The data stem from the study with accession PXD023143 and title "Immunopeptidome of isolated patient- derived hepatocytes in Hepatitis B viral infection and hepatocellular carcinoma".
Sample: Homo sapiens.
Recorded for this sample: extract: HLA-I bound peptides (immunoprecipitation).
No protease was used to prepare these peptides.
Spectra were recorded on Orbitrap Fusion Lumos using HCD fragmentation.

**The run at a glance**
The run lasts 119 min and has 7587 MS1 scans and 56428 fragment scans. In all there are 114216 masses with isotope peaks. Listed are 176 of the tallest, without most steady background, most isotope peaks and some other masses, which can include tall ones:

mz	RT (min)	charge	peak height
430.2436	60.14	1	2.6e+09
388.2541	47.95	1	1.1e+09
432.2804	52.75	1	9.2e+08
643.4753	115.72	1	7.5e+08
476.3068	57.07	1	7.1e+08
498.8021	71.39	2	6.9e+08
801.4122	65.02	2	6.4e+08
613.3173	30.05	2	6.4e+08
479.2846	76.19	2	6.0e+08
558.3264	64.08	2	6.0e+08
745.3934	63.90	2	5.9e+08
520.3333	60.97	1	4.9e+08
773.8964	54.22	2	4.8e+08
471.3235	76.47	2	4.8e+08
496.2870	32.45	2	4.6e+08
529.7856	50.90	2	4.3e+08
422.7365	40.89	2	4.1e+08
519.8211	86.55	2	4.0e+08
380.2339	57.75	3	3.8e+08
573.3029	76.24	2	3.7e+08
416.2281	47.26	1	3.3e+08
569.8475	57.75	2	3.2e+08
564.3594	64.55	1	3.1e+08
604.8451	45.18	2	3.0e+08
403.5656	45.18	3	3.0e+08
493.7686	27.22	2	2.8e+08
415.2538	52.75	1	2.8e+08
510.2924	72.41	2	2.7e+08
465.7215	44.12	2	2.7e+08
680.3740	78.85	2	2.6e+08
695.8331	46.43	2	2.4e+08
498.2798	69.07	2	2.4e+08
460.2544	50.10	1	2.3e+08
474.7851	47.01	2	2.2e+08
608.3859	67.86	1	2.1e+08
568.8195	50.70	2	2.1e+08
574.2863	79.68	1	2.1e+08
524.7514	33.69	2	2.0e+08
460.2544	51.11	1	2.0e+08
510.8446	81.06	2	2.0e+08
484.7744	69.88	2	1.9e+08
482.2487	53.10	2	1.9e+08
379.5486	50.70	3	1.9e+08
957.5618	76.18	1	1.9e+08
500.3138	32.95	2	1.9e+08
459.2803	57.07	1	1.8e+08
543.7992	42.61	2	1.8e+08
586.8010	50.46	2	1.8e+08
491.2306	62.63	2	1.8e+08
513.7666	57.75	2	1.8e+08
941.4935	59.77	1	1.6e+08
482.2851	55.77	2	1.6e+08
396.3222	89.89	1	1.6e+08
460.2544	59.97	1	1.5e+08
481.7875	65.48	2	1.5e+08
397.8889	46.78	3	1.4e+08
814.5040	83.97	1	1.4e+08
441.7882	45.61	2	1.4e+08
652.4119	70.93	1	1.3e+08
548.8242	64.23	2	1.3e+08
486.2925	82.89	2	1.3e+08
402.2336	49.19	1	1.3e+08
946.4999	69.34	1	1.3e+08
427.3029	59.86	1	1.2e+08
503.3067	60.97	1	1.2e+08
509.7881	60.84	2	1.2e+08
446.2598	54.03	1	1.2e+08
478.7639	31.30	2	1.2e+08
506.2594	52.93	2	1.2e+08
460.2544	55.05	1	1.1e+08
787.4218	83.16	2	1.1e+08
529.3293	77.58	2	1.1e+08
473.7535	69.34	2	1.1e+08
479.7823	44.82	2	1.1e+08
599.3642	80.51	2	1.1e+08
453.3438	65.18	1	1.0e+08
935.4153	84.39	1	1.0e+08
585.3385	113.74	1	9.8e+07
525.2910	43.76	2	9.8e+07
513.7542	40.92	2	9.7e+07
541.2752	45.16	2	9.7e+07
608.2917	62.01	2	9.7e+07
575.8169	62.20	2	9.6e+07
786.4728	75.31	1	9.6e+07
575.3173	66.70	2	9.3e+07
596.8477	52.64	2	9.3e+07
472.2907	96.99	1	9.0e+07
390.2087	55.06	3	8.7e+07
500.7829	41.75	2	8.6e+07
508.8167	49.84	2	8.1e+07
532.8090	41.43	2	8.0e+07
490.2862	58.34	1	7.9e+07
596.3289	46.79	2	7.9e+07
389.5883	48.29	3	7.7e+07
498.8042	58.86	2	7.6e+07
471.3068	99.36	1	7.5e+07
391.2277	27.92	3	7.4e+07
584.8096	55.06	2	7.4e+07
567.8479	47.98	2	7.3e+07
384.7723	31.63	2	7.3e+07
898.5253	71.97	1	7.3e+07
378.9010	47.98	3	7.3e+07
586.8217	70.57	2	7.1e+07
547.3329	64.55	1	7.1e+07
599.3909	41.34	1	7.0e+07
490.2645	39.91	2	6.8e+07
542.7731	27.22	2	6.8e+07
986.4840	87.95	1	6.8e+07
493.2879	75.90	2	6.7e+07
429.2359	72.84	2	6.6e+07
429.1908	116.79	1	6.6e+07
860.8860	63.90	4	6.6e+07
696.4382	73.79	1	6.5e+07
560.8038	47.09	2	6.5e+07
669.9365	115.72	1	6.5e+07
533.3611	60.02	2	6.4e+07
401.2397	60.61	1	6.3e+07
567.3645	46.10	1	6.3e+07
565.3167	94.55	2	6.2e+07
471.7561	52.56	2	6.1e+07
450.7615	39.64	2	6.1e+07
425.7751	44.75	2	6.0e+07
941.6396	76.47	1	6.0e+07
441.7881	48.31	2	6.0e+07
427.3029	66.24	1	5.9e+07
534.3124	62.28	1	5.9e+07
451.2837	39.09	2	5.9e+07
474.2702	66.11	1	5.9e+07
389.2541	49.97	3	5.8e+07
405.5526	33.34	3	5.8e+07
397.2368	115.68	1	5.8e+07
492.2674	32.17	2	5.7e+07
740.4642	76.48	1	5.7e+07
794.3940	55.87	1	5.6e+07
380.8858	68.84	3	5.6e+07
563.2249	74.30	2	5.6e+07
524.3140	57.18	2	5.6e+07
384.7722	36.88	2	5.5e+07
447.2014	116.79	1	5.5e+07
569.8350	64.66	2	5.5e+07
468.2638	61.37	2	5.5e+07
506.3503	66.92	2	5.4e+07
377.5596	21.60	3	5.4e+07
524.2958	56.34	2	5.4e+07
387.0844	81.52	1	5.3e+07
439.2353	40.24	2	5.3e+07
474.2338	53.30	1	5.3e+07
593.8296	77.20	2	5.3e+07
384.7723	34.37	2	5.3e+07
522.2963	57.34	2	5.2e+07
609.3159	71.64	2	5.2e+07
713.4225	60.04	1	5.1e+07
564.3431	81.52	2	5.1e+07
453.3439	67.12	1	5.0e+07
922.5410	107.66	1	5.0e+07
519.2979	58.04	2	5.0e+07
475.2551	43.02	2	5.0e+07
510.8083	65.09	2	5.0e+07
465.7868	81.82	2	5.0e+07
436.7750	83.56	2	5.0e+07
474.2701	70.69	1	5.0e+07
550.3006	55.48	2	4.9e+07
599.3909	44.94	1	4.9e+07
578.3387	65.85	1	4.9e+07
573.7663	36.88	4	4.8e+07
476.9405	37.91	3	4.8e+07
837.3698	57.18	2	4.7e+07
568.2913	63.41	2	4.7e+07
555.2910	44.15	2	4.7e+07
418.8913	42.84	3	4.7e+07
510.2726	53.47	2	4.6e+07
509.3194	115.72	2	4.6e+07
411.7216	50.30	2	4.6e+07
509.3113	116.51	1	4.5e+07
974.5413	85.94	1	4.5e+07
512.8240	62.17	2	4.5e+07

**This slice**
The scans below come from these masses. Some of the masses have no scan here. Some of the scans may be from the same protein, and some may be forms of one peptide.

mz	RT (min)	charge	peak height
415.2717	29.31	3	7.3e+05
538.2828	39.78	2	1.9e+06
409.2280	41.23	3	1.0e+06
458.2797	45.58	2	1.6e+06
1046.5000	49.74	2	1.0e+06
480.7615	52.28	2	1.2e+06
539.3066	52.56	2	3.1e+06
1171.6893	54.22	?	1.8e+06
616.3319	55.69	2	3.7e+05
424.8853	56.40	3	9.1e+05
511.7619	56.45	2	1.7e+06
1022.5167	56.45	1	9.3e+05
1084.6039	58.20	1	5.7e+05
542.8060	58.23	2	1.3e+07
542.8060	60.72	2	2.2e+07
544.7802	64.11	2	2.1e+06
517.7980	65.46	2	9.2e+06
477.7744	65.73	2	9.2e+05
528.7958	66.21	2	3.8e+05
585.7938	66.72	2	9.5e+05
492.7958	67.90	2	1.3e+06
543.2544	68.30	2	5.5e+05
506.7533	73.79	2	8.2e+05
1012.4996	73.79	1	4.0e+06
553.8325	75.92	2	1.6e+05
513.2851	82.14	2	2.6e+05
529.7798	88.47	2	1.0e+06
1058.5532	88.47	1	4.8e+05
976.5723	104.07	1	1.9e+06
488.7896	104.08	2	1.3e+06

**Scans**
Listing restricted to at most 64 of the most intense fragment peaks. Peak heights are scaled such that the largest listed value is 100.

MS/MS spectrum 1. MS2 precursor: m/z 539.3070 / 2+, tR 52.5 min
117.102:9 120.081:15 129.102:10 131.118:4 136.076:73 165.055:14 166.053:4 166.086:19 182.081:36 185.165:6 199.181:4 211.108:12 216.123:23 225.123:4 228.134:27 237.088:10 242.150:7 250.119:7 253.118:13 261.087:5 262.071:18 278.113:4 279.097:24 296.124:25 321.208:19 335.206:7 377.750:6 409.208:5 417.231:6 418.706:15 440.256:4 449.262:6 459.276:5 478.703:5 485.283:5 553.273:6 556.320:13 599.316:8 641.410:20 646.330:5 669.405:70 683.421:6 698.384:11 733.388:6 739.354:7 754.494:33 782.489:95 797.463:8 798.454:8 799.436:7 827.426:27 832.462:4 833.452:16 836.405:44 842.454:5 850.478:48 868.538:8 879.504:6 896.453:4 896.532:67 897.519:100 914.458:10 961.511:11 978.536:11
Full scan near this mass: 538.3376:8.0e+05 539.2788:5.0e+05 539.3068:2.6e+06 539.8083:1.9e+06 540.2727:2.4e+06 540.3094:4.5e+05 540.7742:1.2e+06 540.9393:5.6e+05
Identified fragments:
182.081 → y1 +Y
296.124 → y2 +N
409.208 → y3 +L
850.478 → y7
978.536 → y8 +Q
228.134 → b2 +VQ
485.283 → b4 +TR
556.320 → b5 +A
669.405 → b6 +I
335.206 → b6(2+)
782.489 → b7 +L
896.532 → b8 +N
278.113 → y2-18
279.097 → y2-17
832.462 → y7-18
833.452 → y7-17
417.231 → y7-17(2+)
961.511 → y8-17
211.108 → b2-17
879.504 → b8-17
440.256 → b8-17(2+)
641.410 → a6
754.494 → a7
868.538 → a8
136.076 → immonium Y
Candidate: VQTRAILNY
Chance of being right: 0.99
Protein: Glutathione S-transferase A1 (GSTA1, P08263) (or a close relative)
Likely interfering peptide: ALREEVESF, 2+, precursor 540.27. Ions: y1 166.086, y2 253.118, b5 599.316, b6 698.384, b7 827.426, b8 914.458

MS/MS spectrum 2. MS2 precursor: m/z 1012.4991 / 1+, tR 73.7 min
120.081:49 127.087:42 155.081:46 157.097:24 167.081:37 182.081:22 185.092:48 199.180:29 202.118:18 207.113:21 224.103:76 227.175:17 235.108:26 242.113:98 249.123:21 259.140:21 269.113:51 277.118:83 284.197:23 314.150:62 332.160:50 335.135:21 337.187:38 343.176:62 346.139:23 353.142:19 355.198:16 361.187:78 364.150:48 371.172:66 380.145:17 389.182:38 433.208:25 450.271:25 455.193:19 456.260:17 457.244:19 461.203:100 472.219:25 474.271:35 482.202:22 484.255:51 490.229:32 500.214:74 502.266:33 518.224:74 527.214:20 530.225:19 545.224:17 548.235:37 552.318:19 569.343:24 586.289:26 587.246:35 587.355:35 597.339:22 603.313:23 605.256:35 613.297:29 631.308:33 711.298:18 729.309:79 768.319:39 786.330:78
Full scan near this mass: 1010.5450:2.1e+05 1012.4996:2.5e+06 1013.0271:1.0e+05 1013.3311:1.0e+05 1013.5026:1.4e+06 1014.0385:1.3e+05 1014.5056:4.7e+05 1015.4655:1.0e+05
Identified fragments:
155.081 → b2 +GP
242.113 → b3 +S
389.182 → b4 +F
518.224 → b5 +E
605.256 → b6 +S
768.319 → b7 +Y
227.175 → y2-18
371.172 → b4-18
500.214 → b5-18
587.246 → b6-18
127.087 → a2
361.187 → a4
490.229 → a5
314.150 → int PSF-18
332.160 → int PSF
346.139 → int SFE-18
364.150 → int SFE
380.145 → int ESY
461.203 → int PSFE
527.214 → int FESY
548.235 → int PSFES
711.298 → int PSFESY
120.081 → immonium F
Candidate: GPSFESYLL
Chance of being right: 0.90

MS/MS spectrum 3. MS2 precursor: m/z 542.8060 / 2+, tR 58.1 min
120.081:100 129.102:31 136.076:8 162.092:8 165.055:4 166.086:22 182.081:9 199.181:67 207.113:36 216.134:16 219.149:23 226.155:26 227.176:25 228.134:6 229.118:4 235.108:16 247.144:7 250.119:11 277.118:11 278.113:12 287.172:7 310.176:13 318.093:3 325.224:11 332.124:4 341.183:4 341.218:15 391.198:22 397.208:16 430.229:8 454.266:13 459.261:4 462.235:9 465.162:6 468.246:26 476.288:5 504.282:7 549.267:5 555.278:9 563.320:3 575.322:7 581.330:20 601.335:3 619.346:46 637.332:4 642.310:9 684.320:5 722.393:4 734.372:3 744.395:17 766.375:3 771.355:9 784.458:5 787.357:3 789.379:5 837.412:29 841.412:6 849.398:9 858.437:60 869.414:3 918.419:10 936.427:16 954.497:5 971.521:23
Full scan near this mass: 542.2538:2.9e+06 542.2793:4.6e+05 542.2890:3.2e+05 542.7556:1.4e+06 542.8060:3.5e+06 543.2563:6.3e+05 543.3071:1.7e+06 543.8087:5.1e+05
Identified fragments:
182.081 → y1 +Y
310.176 → y2 +K
397.208 → y3 +S
468.246 → y4 +A
581.330 → y5 +I
744.395 → y6 +Y
858.437 → y7 +N
971.521 → y8 +L
227.176 → b2 +IL
341.218 → b3 +N
504.282 → b4 +Y
563.320 → y5-18
841.412 → y7-17
954.497 → y8-17
199.181 → a2
476.288 → a4
287.172 → int ASK
391.198 → int LNY
462.235 → int NYIA
136.076 → immonium Y
Candidate: ILNYIASKY
Chance of being right: 0.99
Protein: Glutathione S-transferase A1 (GSTA1, P08263) (or a close relative)

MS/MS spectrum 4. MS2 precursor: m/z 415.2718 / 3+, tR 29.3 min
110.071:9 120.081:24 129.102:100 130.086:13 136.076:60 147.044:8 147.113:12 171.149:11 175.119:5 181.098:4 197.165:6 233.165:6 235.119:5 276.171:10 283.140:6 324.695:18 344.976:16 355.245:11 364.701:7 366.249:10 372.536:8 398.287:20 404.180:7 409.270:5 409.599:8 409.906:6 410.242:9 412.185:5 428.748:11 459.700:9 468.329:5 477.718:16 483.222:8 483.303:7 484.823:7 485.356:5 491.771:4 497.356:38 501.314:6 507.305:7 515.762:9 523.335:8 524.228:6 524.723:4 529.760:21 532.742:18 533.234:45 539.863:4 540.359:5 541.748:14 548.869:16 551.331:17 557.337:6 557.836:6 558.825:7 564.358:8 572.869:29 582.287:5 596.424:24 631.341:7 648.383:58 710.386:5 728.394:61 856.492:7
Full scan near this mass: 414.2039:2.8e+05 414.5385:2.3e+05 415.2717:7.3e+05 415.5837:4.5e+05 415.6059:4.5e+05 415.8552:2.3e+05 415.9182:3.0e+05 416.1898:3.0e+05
Identified fragments:
551.331 → y4
276.171 → y4(2+)
648.383 → y5 +P
324.695 → y5(2+)
523.335 → y8(2+) +RLK
572.869 → y9(2+) +V
355.245 → b3 +VVR
468.329 → b4 +L
596.424 → b5 +K
539.863 → b9(2+)
564.358 → y9-17(2+)
171.149 → a2
409.270 → parent-18(3+)
409.599 → parent-17(3+)
398.287 → int RLK
483.303 → int KPTR
497.356 → int VRLK
120.081 → immonium F
Candidate: VVRLKPTRKF
Chance of being right: 0.99
Protein: Large ribosomal subunit protein uL13 (RPL13A, P40429) (or a close relative)

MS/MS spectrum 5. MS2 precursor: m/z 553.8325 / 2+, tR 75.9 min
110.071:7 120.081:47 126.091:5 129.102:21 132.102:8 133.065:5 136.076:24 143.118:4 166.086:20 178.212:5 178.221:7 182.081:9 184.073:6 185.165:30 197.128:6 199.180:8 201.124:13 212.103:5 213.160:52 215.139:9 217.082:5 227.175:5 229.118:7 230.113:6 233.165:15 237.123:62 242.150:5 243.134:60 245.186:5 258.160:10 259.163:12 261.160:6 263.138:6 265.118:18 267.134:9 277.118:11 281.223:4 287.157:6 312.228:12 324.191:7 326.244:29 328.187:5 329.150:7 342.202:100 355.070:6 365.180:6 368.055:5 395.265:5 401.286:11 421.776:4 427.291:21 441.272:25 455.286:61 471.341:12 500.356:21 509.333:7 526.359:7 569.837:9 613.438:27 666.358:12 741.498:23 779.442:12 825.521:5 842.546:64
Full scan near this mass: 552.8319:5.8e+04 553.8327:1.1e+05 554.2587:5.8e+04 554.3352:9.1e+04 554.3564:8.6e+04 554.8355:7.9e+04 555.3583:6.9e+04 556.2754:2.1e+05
Identified fragments:
132.102 → y1 +I
245.186 → y2 +L
401.286 → y3 +R
500.356 → y4 +V
613.438 → y5 +L
741.498 → y6 +Q
842.546 → y7 +T
421.776 → y7(2+)
265.118 → b2 +TY
227.175 → y2-18
825.521 → y7-17
237.123 → a2
136.076 → immonium Y
Candidate: TYTQLVRLI
Chance of being right: 0.99
Protein: U5 small nuclear ribonucleoprotein 200 kDa helicase (SNRNP200, O75643)

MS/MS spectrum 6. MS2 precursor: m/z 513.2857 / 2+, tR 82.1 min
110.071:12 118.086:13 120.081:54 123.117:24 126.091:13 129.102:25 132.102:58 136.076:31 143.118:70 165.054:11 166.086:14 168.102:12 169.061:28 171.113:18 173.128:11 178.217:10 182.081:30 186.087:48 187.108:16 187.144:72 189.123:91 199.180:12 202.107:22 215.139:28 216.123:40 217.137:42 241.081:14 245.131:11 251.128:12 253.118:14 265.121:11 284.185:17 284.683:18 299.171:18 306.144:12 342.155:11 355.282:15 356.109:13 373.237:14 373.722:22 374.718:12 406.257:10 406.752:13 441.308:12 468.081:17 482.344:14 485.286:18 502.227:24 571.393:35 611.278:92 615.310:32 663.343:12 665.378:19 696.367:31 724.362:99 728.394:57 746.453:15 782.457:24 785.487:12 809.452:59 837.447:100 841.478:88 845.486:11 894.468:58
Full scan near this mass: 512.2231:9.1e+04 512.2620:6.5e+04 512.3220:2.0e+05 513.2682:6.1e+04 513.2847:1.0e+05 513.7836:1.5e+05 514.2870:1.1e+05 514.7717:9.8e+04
Identified fragments:
132.102 → y1 +L
189.123 → y2 +G
571.393 → y5 +RLI
785.487 → y7 +DV
241.081 → b2 +[Gln->pyro-Glu]-QE
356.109 → b3 +D
611.278 → b5 +VR
306.144 → b5(2+)
724.362 → b6 +L
837.447 → b7 +I
894.468 → b8 +G
171.113 → y2-18
696.367 → a6
809.452 → a7
482.344 → int VRLI
Candidate: [Gln->pyro-Glu]-QEDVRLIGL
Chance of being right: 0.99
Protein: U5 small nuclear ribonucleoprotein 200 kDa helicase (SNRNP200, O75643)

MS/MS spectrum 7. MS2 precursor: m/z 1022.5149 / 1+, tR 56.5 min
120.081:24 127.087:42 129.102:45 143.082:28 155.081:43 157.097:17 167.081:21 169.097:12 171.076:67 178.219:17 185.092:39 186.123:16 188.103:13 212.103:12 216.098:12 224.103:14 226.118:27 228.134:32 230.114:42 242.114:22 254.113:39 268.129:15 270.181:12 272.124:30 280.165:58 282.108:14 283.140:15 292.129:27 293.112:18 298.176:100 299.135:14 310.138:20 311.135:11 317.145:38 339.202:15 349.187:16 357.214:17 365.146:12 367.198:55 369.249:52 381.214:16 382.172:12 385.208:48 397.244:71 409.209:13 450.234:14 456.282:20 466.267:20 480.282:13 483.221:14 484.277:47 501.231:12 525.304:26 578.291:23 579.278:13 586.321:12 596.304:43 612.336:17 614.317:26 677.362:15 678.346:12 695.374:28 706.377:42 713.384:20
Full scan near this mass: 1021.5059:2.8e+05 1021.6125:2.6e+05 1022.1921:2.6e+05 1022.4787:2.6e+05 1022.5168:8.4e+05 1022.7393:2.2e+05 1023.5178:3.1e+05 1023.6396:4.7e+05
Identified fragments:
310.138 → y2 +QY
409.209 → y3 +V
706.377 → y6 +PSL
230.114 → b2 +TQ
317.145 → b3 +S
501.231 → b5 +PS
614.317 → b6 +L
713.384 → b7 +V
292.129 → y2-18
483.221 → b5-18
596.304 → b6-18
695.374 → b7-18
586.321 → a6
Candidate: TQSPSLVQY
Chance of being right: 0.99
Protein: Ubiquitin-associated protein 2-like (UBAP2L, Q14157)

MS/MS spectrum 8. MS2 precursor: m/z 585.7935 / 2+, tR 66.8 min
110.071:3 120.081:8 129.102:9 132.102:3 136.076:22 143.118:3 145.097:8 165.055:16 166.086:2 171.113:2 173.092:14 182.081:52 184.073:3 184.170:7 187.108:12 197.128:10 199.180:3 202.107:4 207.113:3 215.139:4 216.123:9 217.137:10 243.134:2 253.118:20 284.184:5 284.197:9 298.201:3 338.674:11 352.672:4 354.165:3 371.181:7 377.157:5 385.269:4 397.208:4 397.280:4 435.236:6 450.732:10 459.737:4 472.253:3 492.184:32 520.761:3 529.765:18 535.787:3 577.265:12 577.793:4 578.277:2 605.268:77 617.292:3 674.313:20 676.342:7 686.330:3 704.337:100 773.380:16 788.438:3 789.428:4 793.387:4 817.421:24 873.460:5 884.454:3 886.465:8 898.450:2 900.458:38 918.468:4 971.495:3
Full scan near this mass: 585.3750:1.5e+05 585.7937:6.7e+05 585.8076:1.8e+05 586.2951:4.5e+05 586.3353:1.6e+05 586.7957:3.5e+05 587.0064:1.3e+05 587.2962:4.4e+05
Identified fragments:
182.081 → y1 +Y
253.118 → y2 +A
354.165 → y3 +T
377.157 → b3 +[Gln->pyro-Glu]-QQH
492.184 → b4 +D
605.268 → b5 +I
704.337 → b6 +V
352.672 → b6(2+)
817.421 → b7 +I
918.468 → b8 +T
459.737 → b8(2+)
686.330 → b6-18
900.458 → b8-18
450.732 → b8-18(2+)
971.495 → b9-18
676.342 → a6
789.428 → a7
145.097 → int TA-28
173.092 → int TA
197.128 → int IT-18
215.139 → int IT
110.071 → immonium H
136.076 → immonium Y
Candidate: [Gln->pyro-Glu]-QQHDIVITAY
Chance of being right: 0.99
Protein: Aldo-keto reductase family 1 member D1 (AKR1D1, P51857)

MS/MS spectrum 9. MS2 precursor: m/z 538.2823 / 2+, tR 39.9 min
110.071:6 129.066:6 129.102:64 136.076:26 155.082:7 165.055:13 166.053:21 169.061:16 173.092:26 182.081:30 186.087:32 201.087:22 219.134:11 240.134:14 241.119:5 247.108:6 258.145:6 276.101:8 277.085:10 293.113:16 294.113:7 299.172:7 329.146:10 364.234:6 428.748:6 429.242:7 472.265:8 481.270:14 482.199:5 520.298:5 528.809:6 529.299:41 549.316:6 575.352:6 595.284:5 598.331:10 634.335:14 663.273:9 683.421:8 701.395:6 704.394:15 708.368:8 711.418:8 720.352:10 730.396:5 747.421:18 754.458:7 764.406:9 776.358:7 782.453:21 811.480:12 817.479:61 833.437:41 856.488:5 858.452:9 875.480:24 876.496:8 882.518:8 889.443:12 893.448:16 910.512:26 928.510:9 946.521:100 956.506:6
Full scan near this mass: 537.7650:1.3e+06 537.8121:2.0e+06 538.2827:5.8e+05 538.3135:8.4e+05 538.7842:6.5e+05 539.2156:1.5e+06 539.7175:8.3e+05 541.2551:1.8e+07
Identified fragments:
166.053 → y1 +M[Oxidation]
294.113 → y2 +Q
634.335 → y5 +RLA
747.421 → y6 +I
875.480 → y7 +Q
201.087 → b2 +AE
329.146 → b3 +Q
598.331 → b5 +IR
711.418 → b6 +L
782.453 → b7 +A
910.512 → b8 +Q
276.101 → y2-18
277.085 → y2-17
730.396 → y6-17
811.480 → y7-64
858.452 → y7-17
173.092 → a2
683.421 → a6
754.458 → a7
882.518 → a8
Candidate: AEQIRLAQM[Oxidation]
Chance of being right: 0.99
Protein: Ubiquitin-associated protein 2-like (UBAP2L, Q14157)
Likely interfering peptide: KELERVTSL, 2+, precursor 537.81. Ions: y2 219.134, b2 258.145, y5 575.352, y6 704.394, y7 817.479, b7 856.488, y8 946.521

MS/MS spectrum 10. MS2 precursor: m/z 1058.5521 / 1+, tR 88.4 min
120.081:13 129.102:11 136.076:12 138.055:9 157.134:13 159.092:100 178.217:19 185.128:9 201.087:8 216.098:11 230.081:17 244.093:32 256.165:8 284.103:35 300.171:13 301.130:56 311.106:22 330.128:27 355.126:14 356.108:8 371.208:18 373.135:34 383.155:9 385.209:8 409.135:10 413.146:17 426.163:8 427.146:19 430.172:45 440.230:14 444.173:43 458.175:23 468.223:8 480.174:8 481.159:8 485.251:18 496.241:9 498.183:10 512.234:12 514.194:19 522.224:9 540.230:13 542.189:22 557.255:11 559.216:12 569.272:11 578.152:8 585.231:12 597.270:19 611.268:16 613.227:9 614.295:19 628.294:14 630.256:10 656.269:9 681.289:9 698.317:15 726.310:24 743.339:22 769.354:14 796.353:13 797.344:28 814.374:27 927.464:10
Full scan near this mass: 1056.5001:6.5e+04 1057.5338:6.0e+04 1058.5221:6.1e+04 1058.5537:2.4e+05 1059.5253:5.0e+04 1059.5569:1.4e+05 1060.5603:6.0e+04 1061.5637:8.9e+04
Identified fragments:
185.128 → b2 +AL
371.208 → b3 +W
485.251 → b4 +N
614.295 → b5 +E
743.339 → b6 +E
814.374 → b7 +A
927.464 → b8 +L
468.223 → b4-17
597.270 → b5-17
726.310 → b6-17
797.344 → b7-17
157.134 → a2
330.128 → int EEA
355.126 → int NEE-18
373.135 → int NEE
430.172 → int WNE
444.173 → int NEEA
559.216 → int WNEE
159.092 → immonium W
Candidate: ALWNEEALL
Chance of being right: 0.99
Protein: Delta(14)-sterol reductase LBR (LBR, Q14739)

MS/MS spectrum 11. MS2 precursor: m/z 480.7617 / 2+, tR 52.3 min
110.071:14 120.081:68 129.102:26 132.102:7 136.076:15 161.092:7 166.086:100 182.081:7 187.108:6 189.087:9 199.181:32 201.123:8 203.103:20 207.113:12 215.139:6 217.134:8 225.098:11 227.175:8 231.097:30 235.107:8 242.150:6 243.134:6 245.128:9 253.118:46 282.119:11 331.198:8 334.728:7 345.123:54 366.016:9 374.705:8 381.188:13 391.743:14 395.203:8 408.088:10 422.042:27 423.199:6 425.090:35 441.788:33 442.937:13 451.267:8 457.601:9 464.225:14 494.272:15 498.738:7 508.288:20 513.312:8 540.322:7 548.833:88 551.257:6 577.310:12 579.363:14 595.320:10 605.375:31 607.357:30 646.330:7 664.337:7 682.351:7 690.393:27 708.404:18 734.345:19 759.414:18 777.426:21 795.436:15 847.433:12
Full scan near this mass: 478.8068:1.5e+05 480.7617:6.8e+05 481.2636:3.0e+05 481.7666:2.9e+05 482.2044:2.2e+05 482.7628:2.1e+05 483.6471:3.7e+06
Identified fragments:
166.086 → y1 +F
253.118 → y2 +S
734.345 → y7
847.433 → y8 +L
227.175 → b2 +IL
451.267 → b4 +SH
508.288 → b5 +G
607.357 → b6 +V
708.404 → b7 +T
795.436 → b8 +S
235.107 → y2-18
217.134 → b4-18(2+)
690.393 → b7-18
777.426 → b8-18
199.181 → a2
579.363 → a6
282.119 → int SHG
381.188 → int SHGV
395.203 → int LSHG
110.071 → immonium H
120.081 → immonium F
Candidate: ILSHGVTSF
Chance of being right: 0.99
Protein: N-acetylglucosamine-6-phosphate deacetylase (AMDHD2, Q9Y303)

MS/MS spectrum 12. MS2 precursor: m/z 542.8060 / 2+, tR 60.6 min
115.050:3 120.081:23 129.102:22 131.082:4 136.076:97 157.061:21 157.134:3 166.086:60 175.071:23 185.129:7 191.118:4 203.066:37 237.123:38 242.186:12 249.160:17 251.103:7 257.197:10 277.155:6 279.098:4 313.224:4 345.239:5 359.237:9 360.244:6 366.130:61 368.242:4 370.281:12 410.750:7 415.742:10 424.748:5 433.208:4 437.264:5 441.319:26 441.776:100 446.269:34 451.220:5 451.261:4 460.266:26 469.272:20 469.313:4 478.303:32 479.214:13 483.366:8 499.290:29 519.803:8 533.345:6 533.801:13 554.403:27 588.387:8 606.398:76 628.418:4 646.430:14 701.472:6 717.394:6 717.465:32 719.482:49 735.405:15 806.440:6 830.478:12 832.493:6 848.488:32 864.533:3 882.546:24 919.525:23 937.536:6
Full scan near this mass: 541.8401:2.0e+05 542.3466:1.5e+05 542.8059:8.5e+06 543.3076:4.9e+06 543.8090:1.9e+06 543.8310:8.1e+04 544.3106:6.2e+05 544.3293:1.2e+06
Identified fragments:
166.086 → y1 +F
242.186 → b2 +KI
370.281 → b3 +K
441.319 → b4 +A
717.465 → b6 +YI
359.237 → b6(2+)
832.493 → b7 +D
919.525 → b8 +S
460.266 → b8(2+)
451.261 → b8-18(2+)
533.801 → parent-18(2+)
313.224 → int IKA
479.214 → int YIDS
120.081 → immonium F
136.076 → immonium Y
Candidate: KIKAYIDSF
Chance of being right: 0.98
Protein: Aspartate--tRNA ligase, cytoplasmic (DARS1, P14868)

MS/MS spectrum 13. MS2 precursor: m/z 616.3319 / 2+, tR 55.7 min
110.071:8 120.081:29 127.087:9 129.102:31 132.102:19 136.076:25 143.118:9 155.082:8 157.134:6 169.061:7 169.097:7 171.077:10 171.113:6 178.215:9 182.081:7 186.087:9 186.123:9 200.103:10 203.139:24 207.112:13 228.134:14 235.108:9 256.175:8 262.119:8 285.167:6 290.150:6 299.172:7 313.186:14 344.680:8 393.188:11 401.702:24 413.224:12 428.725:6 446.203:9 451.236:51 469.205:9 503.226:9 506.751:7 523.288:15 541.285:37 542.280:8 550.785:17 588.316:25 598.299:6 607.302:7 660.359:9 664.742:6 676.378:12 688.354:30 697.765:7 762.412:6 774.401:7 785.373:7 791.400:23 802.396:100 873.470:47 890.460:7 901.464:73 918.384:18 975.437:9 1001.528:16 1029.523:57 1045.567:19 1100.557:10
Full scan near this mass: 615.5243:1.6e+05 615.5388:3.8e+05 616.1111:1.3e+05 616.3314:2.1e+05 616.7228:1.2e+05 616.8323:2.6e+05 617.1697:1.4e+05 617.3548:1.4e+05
Identified fragments:
132.102 → y1 +L
203.139 → y2 +A
285.167 → b2 +RQ
413.224 → b3 +Q
541.285 → b4 +Q
688.354 → b5 +F
344.680 → b5(2+)
802.396 → b6 +N
401.702 → b6(2+)
901.464 → b7 +V
451.236 → b7(2+)
1029.523 → b8 +Q
1100.557 → b9 +A
550.785 → b9(2+)
313.186 → y3-18
785.373 → b6-17
393.188 → b6-17(2+)
506.751 → b8-17(2+)
660.359 → a5
774.401 → a6
873.470 → a7
1001.528 → a8
200.103 → int QA
228.134 → int VQ
262.119 → int FN
299.172 → int VQA
120.081 → immonium F
Candidate: RQQQFNVQAL
Chance of being right: 0.99
Protein: Aspartate--tRNA ligase, cytoplasmic (DARS1, P14868)

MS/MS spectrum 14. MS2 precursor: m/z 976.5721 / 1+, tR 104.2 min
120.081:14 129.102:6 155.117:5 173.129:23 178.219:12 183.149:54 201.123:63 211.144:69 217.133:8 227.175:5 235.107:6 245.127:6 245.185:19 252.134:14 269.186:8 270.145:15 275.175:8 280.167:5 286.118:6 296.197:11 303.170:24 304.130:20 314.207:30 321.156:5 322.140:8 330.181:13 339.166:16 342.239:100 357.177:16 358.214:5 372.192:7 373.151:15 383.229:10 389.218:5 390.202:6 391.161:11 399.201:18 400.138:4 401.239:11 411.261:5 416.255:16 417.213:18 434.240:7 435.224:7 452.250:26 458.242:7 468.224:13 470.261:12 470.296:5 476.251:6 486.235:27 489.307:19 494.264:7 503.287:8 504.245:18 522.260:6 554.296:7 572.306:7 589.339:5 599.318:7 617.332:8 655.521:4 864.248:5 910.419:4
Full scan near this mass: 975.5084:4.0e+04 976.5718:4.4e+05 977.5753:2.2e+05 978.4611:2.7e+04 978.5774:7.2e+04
Identified fragments:
245.185 → y2 +LL
342.239 → y3 +P
489.307 → y4 +F
201.123 → b2 +SL
314.207 → b3 +I
401.239 → b4 +S
227.175 → y2-18
383.229 → b4-18
470.261 → b5-18
617.332 → b6-18
173.129 → a2
304.130 → int SSF-18
322.140 → int SSF
358.214 → int FPL
435.224 → int ISSF
120.081 → immonium F
Candidate: SLISSFPLL
Chance of being right: 0.99
Protein: Glutathione S-transferase A1 (GSTA1, P08263) (or a close relative)

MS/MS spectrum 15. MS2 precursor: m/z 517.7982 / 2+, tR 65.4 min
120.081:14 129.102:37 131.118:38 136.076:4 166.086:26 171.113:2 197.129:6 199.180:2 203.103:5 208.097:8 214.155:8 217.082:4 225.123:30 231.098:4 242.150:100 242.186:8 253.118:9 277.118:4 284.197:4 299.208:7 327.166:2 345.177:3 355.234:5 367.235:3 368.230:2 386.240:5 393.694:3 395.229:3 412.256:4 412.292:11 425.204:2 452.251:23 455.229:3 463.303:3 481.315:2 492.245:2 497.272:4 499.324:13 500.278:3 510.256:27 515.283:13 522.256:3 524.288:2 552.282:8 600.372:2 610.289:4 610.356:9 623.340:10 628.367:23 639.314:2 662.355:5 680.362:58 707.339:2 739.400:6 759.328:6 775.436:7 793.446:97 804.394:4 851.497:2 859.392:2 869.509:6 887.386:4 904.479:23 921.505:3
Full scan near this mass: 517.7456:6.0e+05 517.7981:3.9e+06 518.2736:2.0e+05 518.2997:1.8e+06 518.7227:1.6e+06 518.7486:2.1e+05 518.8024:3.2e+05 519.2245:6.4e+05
Identified fragments:
166.086 → y1 +F
510.256 → y4 +KSE
623.340 → y5 +L
680.362 → y6 +G
793.446 → y7 +I
921.505 → y8 +Q
242.150 → b2 +LQ
355.234 → b3 +I
412.256 → b4 +G
869.509 → b8
277.118 → y2-18
492.245 → y4-18
662.355 → y6-18
775.436 → y7-18
904.479 → y8-17
452.251 → y8-18(2+)
225.123 → b2-17
395.229 → b4-17
851.497 → b8-18
214.155 → a2
171.113 → int IG
217.082 → int SE
242.186 → int LK
284.197 → int IGL
299.208 → int GLK
327.166 → int KSE-18
345.177 → int KSE
386.240 → int GLKS
412.292 → int IGLK
120.081 → immonium F
Candidate: LQIGLKSEF
Chance of being right: 0.99
Protein: AP-2 complex subunit alpha-2 (AP2A2, O94973)
Likely interfering peptide: TEPPPPYSF, 2+, precursor 517.75. Ions: b2 231.098, y2 253.118, b4 425.204, b5 522.256, y5 610.289, y6 707.339, y7 804.394

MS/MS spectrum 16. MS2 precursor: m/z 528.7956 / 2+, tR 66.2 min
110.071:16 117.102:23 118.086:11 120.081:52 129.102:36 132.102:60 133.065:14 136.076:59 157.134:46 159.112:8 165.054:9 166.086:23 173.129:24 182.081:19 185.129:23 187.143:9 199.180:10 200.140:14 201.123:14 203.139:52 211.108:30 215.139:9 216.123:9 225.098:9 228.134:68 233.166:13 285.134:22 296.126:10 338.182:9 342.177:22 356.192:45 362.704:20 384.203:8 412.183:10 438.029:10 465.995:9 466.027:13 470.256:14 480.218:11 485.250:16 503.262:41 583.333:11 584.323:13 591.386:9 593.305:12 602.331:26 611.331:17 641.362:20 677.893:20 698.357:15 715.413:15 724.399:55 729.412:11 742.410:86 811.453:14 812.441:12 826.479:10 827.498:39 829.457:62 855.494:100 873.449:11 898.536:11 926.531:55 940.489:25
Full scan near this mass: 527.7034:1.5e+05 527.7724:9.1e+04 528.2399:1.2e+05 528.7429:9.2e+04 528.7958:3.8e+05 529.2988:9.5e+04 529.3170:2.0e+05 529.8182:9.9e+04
Identified fragments:
132.102 → y1 +L
356.192 → y3 +HS
503.262 → y4 +F
602.331 → y5 +V
715.413 → y6 +L
829.457 → y7 +N
228.134 → b2 +VQ
342.177 → b3 +N
201.123 → y2-18
338.182 → y3-18
485.250 → y4-18
584.323 → y5-18
811.453 → y7-18
940.489 → y8-17
470.256 → y8-18(2+)
211.108 → b2-17
200.140 → a2
384.203 → int VFH
110.071 → immonium H
120.081 → immonium F
Candidate: VQNLVFHSL
Chance of being right: 0.99
Protein: Elongator complex protein 2 (ELP2, Q6IA86)

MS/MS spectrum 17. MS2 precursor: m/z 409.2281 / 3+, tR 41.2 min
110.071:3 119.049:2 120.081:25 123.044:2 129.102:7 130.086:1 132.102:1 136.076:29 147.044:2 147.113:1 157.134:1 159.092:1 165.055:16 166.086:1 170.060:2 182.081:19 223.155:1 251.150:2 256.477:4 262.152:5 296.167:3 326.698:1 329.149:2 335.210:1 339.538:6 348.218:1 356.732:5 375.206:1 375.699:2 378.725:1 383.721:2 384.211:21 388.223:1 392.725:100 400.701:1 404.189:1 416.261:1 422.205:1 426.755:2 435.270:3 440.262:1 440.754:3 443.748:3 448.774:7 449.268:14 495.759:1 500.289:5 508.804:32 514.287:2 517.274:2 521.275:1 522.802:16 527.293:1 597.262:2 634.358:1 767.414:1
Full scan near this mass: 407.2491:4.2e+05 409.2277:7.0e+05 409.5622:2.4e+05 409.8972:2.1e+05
Identified fragments:
182.081 → y1 +Y
329.149 → y2 +F
335.210 → b5(2+)
392.725 → b6(2+) +D
449.268 → b7(2+) +I
522.802 → b8(2+) +F
326.698 → b5-17(2+)
767.414 → b6-17
383.721 → b6-18(2+)
384.211 → b6-17(2+)
440.262 → b7-18(2+)
440.754 → b7-17(2+)
514.287 → b8-17(2+)
120.081 → immonium F
136.076 → immonium Y
Candidate: KVRREDIFY
Chance of being right: 0.99
Protein: Aldo-keto reductase family 1 member D1 (AKR1D1, P51857)

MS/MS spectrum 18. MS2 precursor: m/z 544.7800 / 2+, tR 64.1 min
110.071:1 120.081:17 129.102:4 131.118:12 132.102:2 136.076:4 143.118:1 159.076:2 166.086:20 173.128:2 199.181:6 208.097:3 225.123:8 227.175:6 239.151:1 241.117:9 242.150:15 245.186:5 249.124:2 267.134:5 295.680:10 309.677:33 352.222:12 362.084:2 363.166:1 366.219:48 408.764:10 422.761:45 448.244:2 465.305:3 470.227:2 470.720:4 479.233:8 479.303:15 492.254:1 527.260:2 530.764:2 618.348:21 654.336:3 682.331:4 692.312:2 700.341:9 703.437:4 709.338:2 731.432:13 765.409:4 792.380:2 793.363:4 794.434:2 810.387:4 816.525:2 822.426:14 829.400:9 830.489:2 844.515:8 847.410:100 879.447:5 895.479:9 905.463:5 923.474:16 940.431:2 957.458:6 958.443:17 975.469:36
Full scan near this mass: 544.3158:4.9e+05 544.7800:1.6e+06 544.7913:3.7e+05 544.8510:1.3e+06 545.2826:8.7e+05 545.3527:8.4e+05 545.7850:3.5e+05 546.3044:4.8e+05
Identified fragments:
166.086 → y1 +F
267.134 → y2 +T
700.341 → y6
847.410 → y7 +F
975.469 → y8 +Q
242.150 → b2 +IQ
765.409 → b6
822.426 → b7 +G
923.474 → b8 +T
249.124 → y2-18
363.166 → y4-18
682.331 → y6-18
829.400 → y7-18
957.458 → y8-18
958.443 → y8-17
479.233 → y8-18(2+)
225.123 → b2-17
905.463 → b8-18
794.434 → a7
895.479 → a8
159.076 → int GT
120.081 → immonium F
136.076 → immonium Y
Candidate: IQFRYGGTF
Chance of being right: 0.99
Protein: AP-2 complex subunit alpha-2 (AP2A2, O94973)

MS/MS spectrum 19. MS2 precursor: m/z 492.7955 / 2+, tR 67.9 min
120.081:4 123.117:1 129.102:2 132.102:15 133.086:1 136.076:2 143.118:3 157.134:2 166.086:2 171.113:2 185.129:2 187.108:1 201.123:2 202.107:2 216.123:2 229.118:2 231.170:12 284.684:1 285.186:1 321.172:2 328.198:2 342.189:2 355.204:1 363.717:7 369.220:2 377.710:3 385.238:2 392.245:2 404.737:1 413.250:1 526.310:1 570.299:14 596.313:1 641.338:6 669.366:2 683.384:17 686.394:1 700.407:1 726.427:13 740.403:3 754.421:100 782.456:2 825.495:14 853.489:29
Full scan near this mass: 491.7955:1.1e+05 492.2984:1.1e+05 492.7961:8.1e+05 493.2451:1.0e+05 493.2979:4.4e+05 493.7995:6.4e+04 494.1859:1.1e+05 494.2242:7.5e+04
Identified fragments:
132.102 → y1 +L
231.170 → y2 +V
342.189 → b3 +GQR
570.299 → b5 +ID
683.384 → b6 +L
754.421 → b7 +A
377.710 → b7(2+)
853.489 → b8 +V
726.427 → a7
825.495 → a8
143.118 → int AV-28
157.134 → int LA-28
171.113 → int AV
185.129 → int LA
201.123 → int ID-28
229.118 → int ID
Candidate: GQRIDLAVL
Chance of being right: 0.99
Protein: Ubiquitin-associated protein 2-like (UBAP2L, Q14157)

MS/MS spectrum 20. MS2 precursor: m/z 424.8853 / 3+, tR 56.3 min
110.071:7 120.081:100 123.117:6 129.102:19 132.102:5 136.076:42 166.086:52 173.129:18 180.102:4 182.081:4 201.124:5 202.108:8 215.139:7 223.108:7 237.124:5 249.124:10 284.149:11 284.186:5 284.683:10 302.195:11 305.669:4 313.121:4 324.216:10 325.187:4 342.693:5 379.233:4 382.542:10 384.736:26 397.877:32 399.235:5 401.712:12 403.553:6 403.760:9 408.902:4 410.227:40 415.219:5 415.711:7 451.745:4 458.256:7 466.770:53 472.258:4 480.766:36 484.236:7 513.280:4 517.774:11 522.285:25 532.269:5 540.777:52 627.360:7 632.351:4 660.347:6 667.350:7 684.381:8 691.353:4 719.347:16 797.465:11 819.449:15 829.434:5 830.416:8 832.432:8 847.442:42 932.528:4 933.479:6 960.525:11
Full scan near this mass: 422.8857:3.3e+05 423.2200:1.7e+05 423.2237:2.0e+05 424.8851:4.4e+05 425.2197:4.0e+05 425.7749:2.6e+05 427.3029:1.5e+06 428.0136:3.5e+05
Identified fragments:
166.086 → y1 +F
313.121 → y2 +M[Oxidation]
627.360 → b5
684.381 → b6 +G
342.693 → b6(2+)
847.442 → b7 +Y
960.525 → b8 +L
480.766 → b8(2+)
249.124 → y2-64
305.669 → b5-17(2+)
667.350 → b6-17
829.434 → b7-18
830.416 → b7-17
415.219 → b7-18(2+)
415.711 → b7-17(2+)
472.258 → b8-17(2+)
819.449 → a7
932.528 → a8
403.553 → parent-64(3+)
120.081 → immonium F
136.076 → immonium Y
Candidate: KLRNDGYLM[Oxidation]F
Chance of being right: 0.99
Protein: Glutathione S-transferase A1 (GSTA1, P08263) (or a close relative)

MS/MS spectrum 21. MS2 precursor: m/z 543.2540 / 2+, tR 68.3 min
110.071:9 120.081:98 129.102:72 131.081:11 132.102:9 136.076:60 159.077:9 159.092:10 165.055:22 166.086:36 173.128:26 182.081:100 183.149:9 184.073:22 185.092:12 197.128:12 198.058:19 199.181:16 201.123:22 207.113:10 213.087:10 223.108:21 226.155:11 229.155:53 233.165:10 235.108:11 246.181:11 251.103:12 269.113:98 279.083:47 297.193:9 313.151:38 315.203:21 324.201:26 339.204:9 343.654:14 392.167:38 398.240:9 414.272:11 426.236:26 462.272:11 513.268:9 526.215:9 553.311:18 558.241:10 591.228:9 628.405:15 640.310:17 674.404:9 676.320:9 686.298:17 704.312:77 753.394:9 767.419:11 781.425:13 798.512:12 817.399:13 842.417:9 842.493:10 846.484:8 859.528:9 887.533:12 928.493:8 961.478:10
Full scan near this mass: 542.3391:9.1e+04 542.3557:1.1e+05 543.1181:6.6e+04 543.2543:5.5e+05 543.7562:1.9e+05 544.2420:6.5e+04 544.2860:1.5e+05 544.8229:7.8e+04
Identified fragments:
182.081 → y1 +Y
269.113 → y2 +S
279.083 → b2 +M[Oxidation]M
392.167 → b3 +I
704.312 → b6 +PSQ
817.399 → b7 +I
251.103 → y2-18
558.241 → b5-18
640.310 → b6-64
686.298 → b6-18
753.394 → b7-64
676.320 → a6
313.151 → int PSQ
426.236 → int IPSQ
513.268 → int PSQIS
136.076 → immonium Y
Candidate: M[Oxidation]MIPSQISY
Chance of being right: 0.55
Alternatives: MM[Oxidation]IPSQISY, 0.45
Localization is not certain.
Protein: Eukaryotic translation initiation factor 4 gamma 1 (EIF4G1, Q04637)

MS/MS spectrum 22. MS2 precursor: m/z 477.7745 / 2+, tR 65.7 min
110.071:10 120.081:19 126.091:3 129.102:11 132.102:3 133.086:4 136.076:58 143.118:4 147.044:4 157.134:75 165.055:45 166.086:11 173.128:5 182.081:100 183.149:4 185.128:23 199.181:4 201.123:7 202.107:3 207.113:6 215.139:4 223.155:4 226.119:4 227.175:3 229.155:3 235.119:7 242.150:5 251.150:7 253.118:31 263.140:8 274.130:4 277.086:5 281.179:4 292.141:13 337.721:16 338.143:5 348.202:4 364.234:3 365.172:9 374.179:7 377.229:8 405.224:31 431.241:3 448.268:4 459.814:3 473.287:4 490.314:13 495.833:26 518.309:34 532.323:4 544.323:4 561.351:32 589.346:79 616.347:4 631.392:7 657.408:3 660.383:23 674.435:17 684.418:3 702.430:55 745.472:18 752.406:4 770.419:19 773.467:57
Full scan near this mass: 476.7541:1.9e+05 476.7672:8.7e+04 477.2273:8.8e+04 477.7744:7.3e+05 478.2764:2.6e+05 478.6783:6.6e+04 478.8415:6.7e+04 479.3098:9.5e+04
Identified fragments:
182.081 → y1 +Y
253.118 → y2 +A
616.347 → y5 +HLL
770.419 → y7 +GP
185.128 → b2 +AL
242.150 → b3 +G
589.346 → b6 +PHL
702.430 → b7 +L
773.467 → b8 +A
684.418 → b7-18
157.134 → a2
561.351 → a6
674.435 → a7
745.472 → a8
199.181 → int LL-28
223.155 → int HL-28
227.175 → int LL
235.119 → int PH
251.150 → int HL
292.141 → int GPH
348.202 → int PHL
364.234 → int HLL
405.224 → int LGPH
532.323 → int PHLLA
110.071 → immonium H
136.076 → immonium Y
Candidate: ALGPHLLAY
Chance of being right: 0.99
Protein: Transmembrane 6 superfamily member 2 (TM6SF2, Q9BZW4)

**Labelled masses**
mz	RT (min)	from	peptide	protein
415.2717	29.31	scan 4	VVRLKPTRKF	RPL13A (or a close relative)
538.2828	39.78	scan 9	AEQIRLAQM[Oxidation]	UBAP2L
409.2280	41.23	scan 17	KVRREDIFY	AKR1D1
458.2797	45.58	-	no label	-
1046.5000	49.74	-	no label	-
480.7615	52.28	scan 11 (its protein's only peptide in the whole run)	ILSHGVTSF	AMDHD2 (rests on one peptide)
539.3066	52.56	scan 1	VQTRAILNY	GSTA1 (or a close relative)
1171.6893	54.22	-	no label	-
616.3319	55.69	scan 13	RQQQFNVQAL	DARS1
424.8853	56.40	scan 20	KLRNDGYLM[Oxidation]F	GSTA1 (or a close relative)
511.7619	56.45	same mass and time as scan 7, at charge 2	TQSPSLVQY	UBAP2L
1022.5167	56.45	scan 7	TQSPSLVQY	UBAP2L
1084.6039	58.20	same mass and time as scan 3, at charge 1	ILNYIASKY	GSTA1 (or a close relative)
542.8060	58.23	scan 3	ILNYIASKY	GSTA1 (or a close relative)
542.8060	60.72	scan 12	KIKAYIDSF	DARS1
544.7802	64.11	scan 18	IQFRYGGTF	AP2A2
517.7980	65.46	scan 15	LQIGLKSEF	AP2A2
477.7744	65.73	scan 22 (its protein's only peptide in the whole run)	ALGPHLLAY	TM6SF2 (rests on one peptide)
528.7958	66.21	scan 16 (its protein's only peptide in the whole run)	VQNLVFHSL	ELP2 (rests on one peptide)
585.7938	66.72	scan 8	[Gln->pyro-Glu]-QQHDIVITAY	AKR1D1
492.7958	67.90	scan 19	GQRIDLAVL	UBAP2L
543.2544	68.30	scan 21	M[Oxidation]MIPSQISY (site uncertain)	EIF4G1
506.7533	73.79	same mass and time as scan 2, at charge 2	GPSFESYLL	-
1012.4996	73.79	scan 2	GPSFESYLL	-
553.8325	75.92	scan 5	TYTQLVRLI	SNRNP200
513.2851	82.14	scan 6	[Gln->pyro-Glu]-QEDVRLIGL	SNRNP200
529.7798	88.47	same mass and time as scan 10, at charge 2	ALWNEEALL	LBR
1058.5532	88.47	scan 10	ALWNEEALL	LBR
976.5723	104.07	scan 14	SLISSFPLL	GSTA1 (or a close relative)
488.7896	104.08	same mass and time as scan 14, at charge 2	SLISSFPLL	GSTA1 (or a close relative)

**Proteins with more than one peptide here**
- Scans 1, 3, 14 and 20: 4 peptides of Glutathione S-transferase A1 (GSTA1, P08263). These scans cover residues 43-52, 66-79 and 173-181 of its 222 residues. Each could also come from a close relative.
- Scans 5 and 6: 2 peptides of U5 small nuclear ribonucleoprotein 200 kDa helicase (SNRNP200, O75643). These scans cover residues 604-612 and 643-651 of its 2136 residues.
- Scans 7, 9 and 19: 3 peptides of Ubiquitin-associated protein 2-like (UBAP2L, Q14157). These scans cover residues 33-41, 279-287 and 396-404 of its 1087 residues.
- Scans 8 and 17: 2 peptides of Aldo-keto reductase family 1 member D1 (AKR1D1, P51857). These scans cover residues 76-84 and 210-219 of its 326 residues.
- Scans 12 and 13: 2 peptides of Aspartate--tRNA ligase, cytoplasmic (DARS1, P14868). These scans cover residues 81-90 and 451-459 of its 501 residues.
- Scans 15 and 18: 2 peptides of AP-2 complex subunit alpha-2 (AP2A2, O94973). These scans cover residues 723-731 and 804-812 of its 939 residues.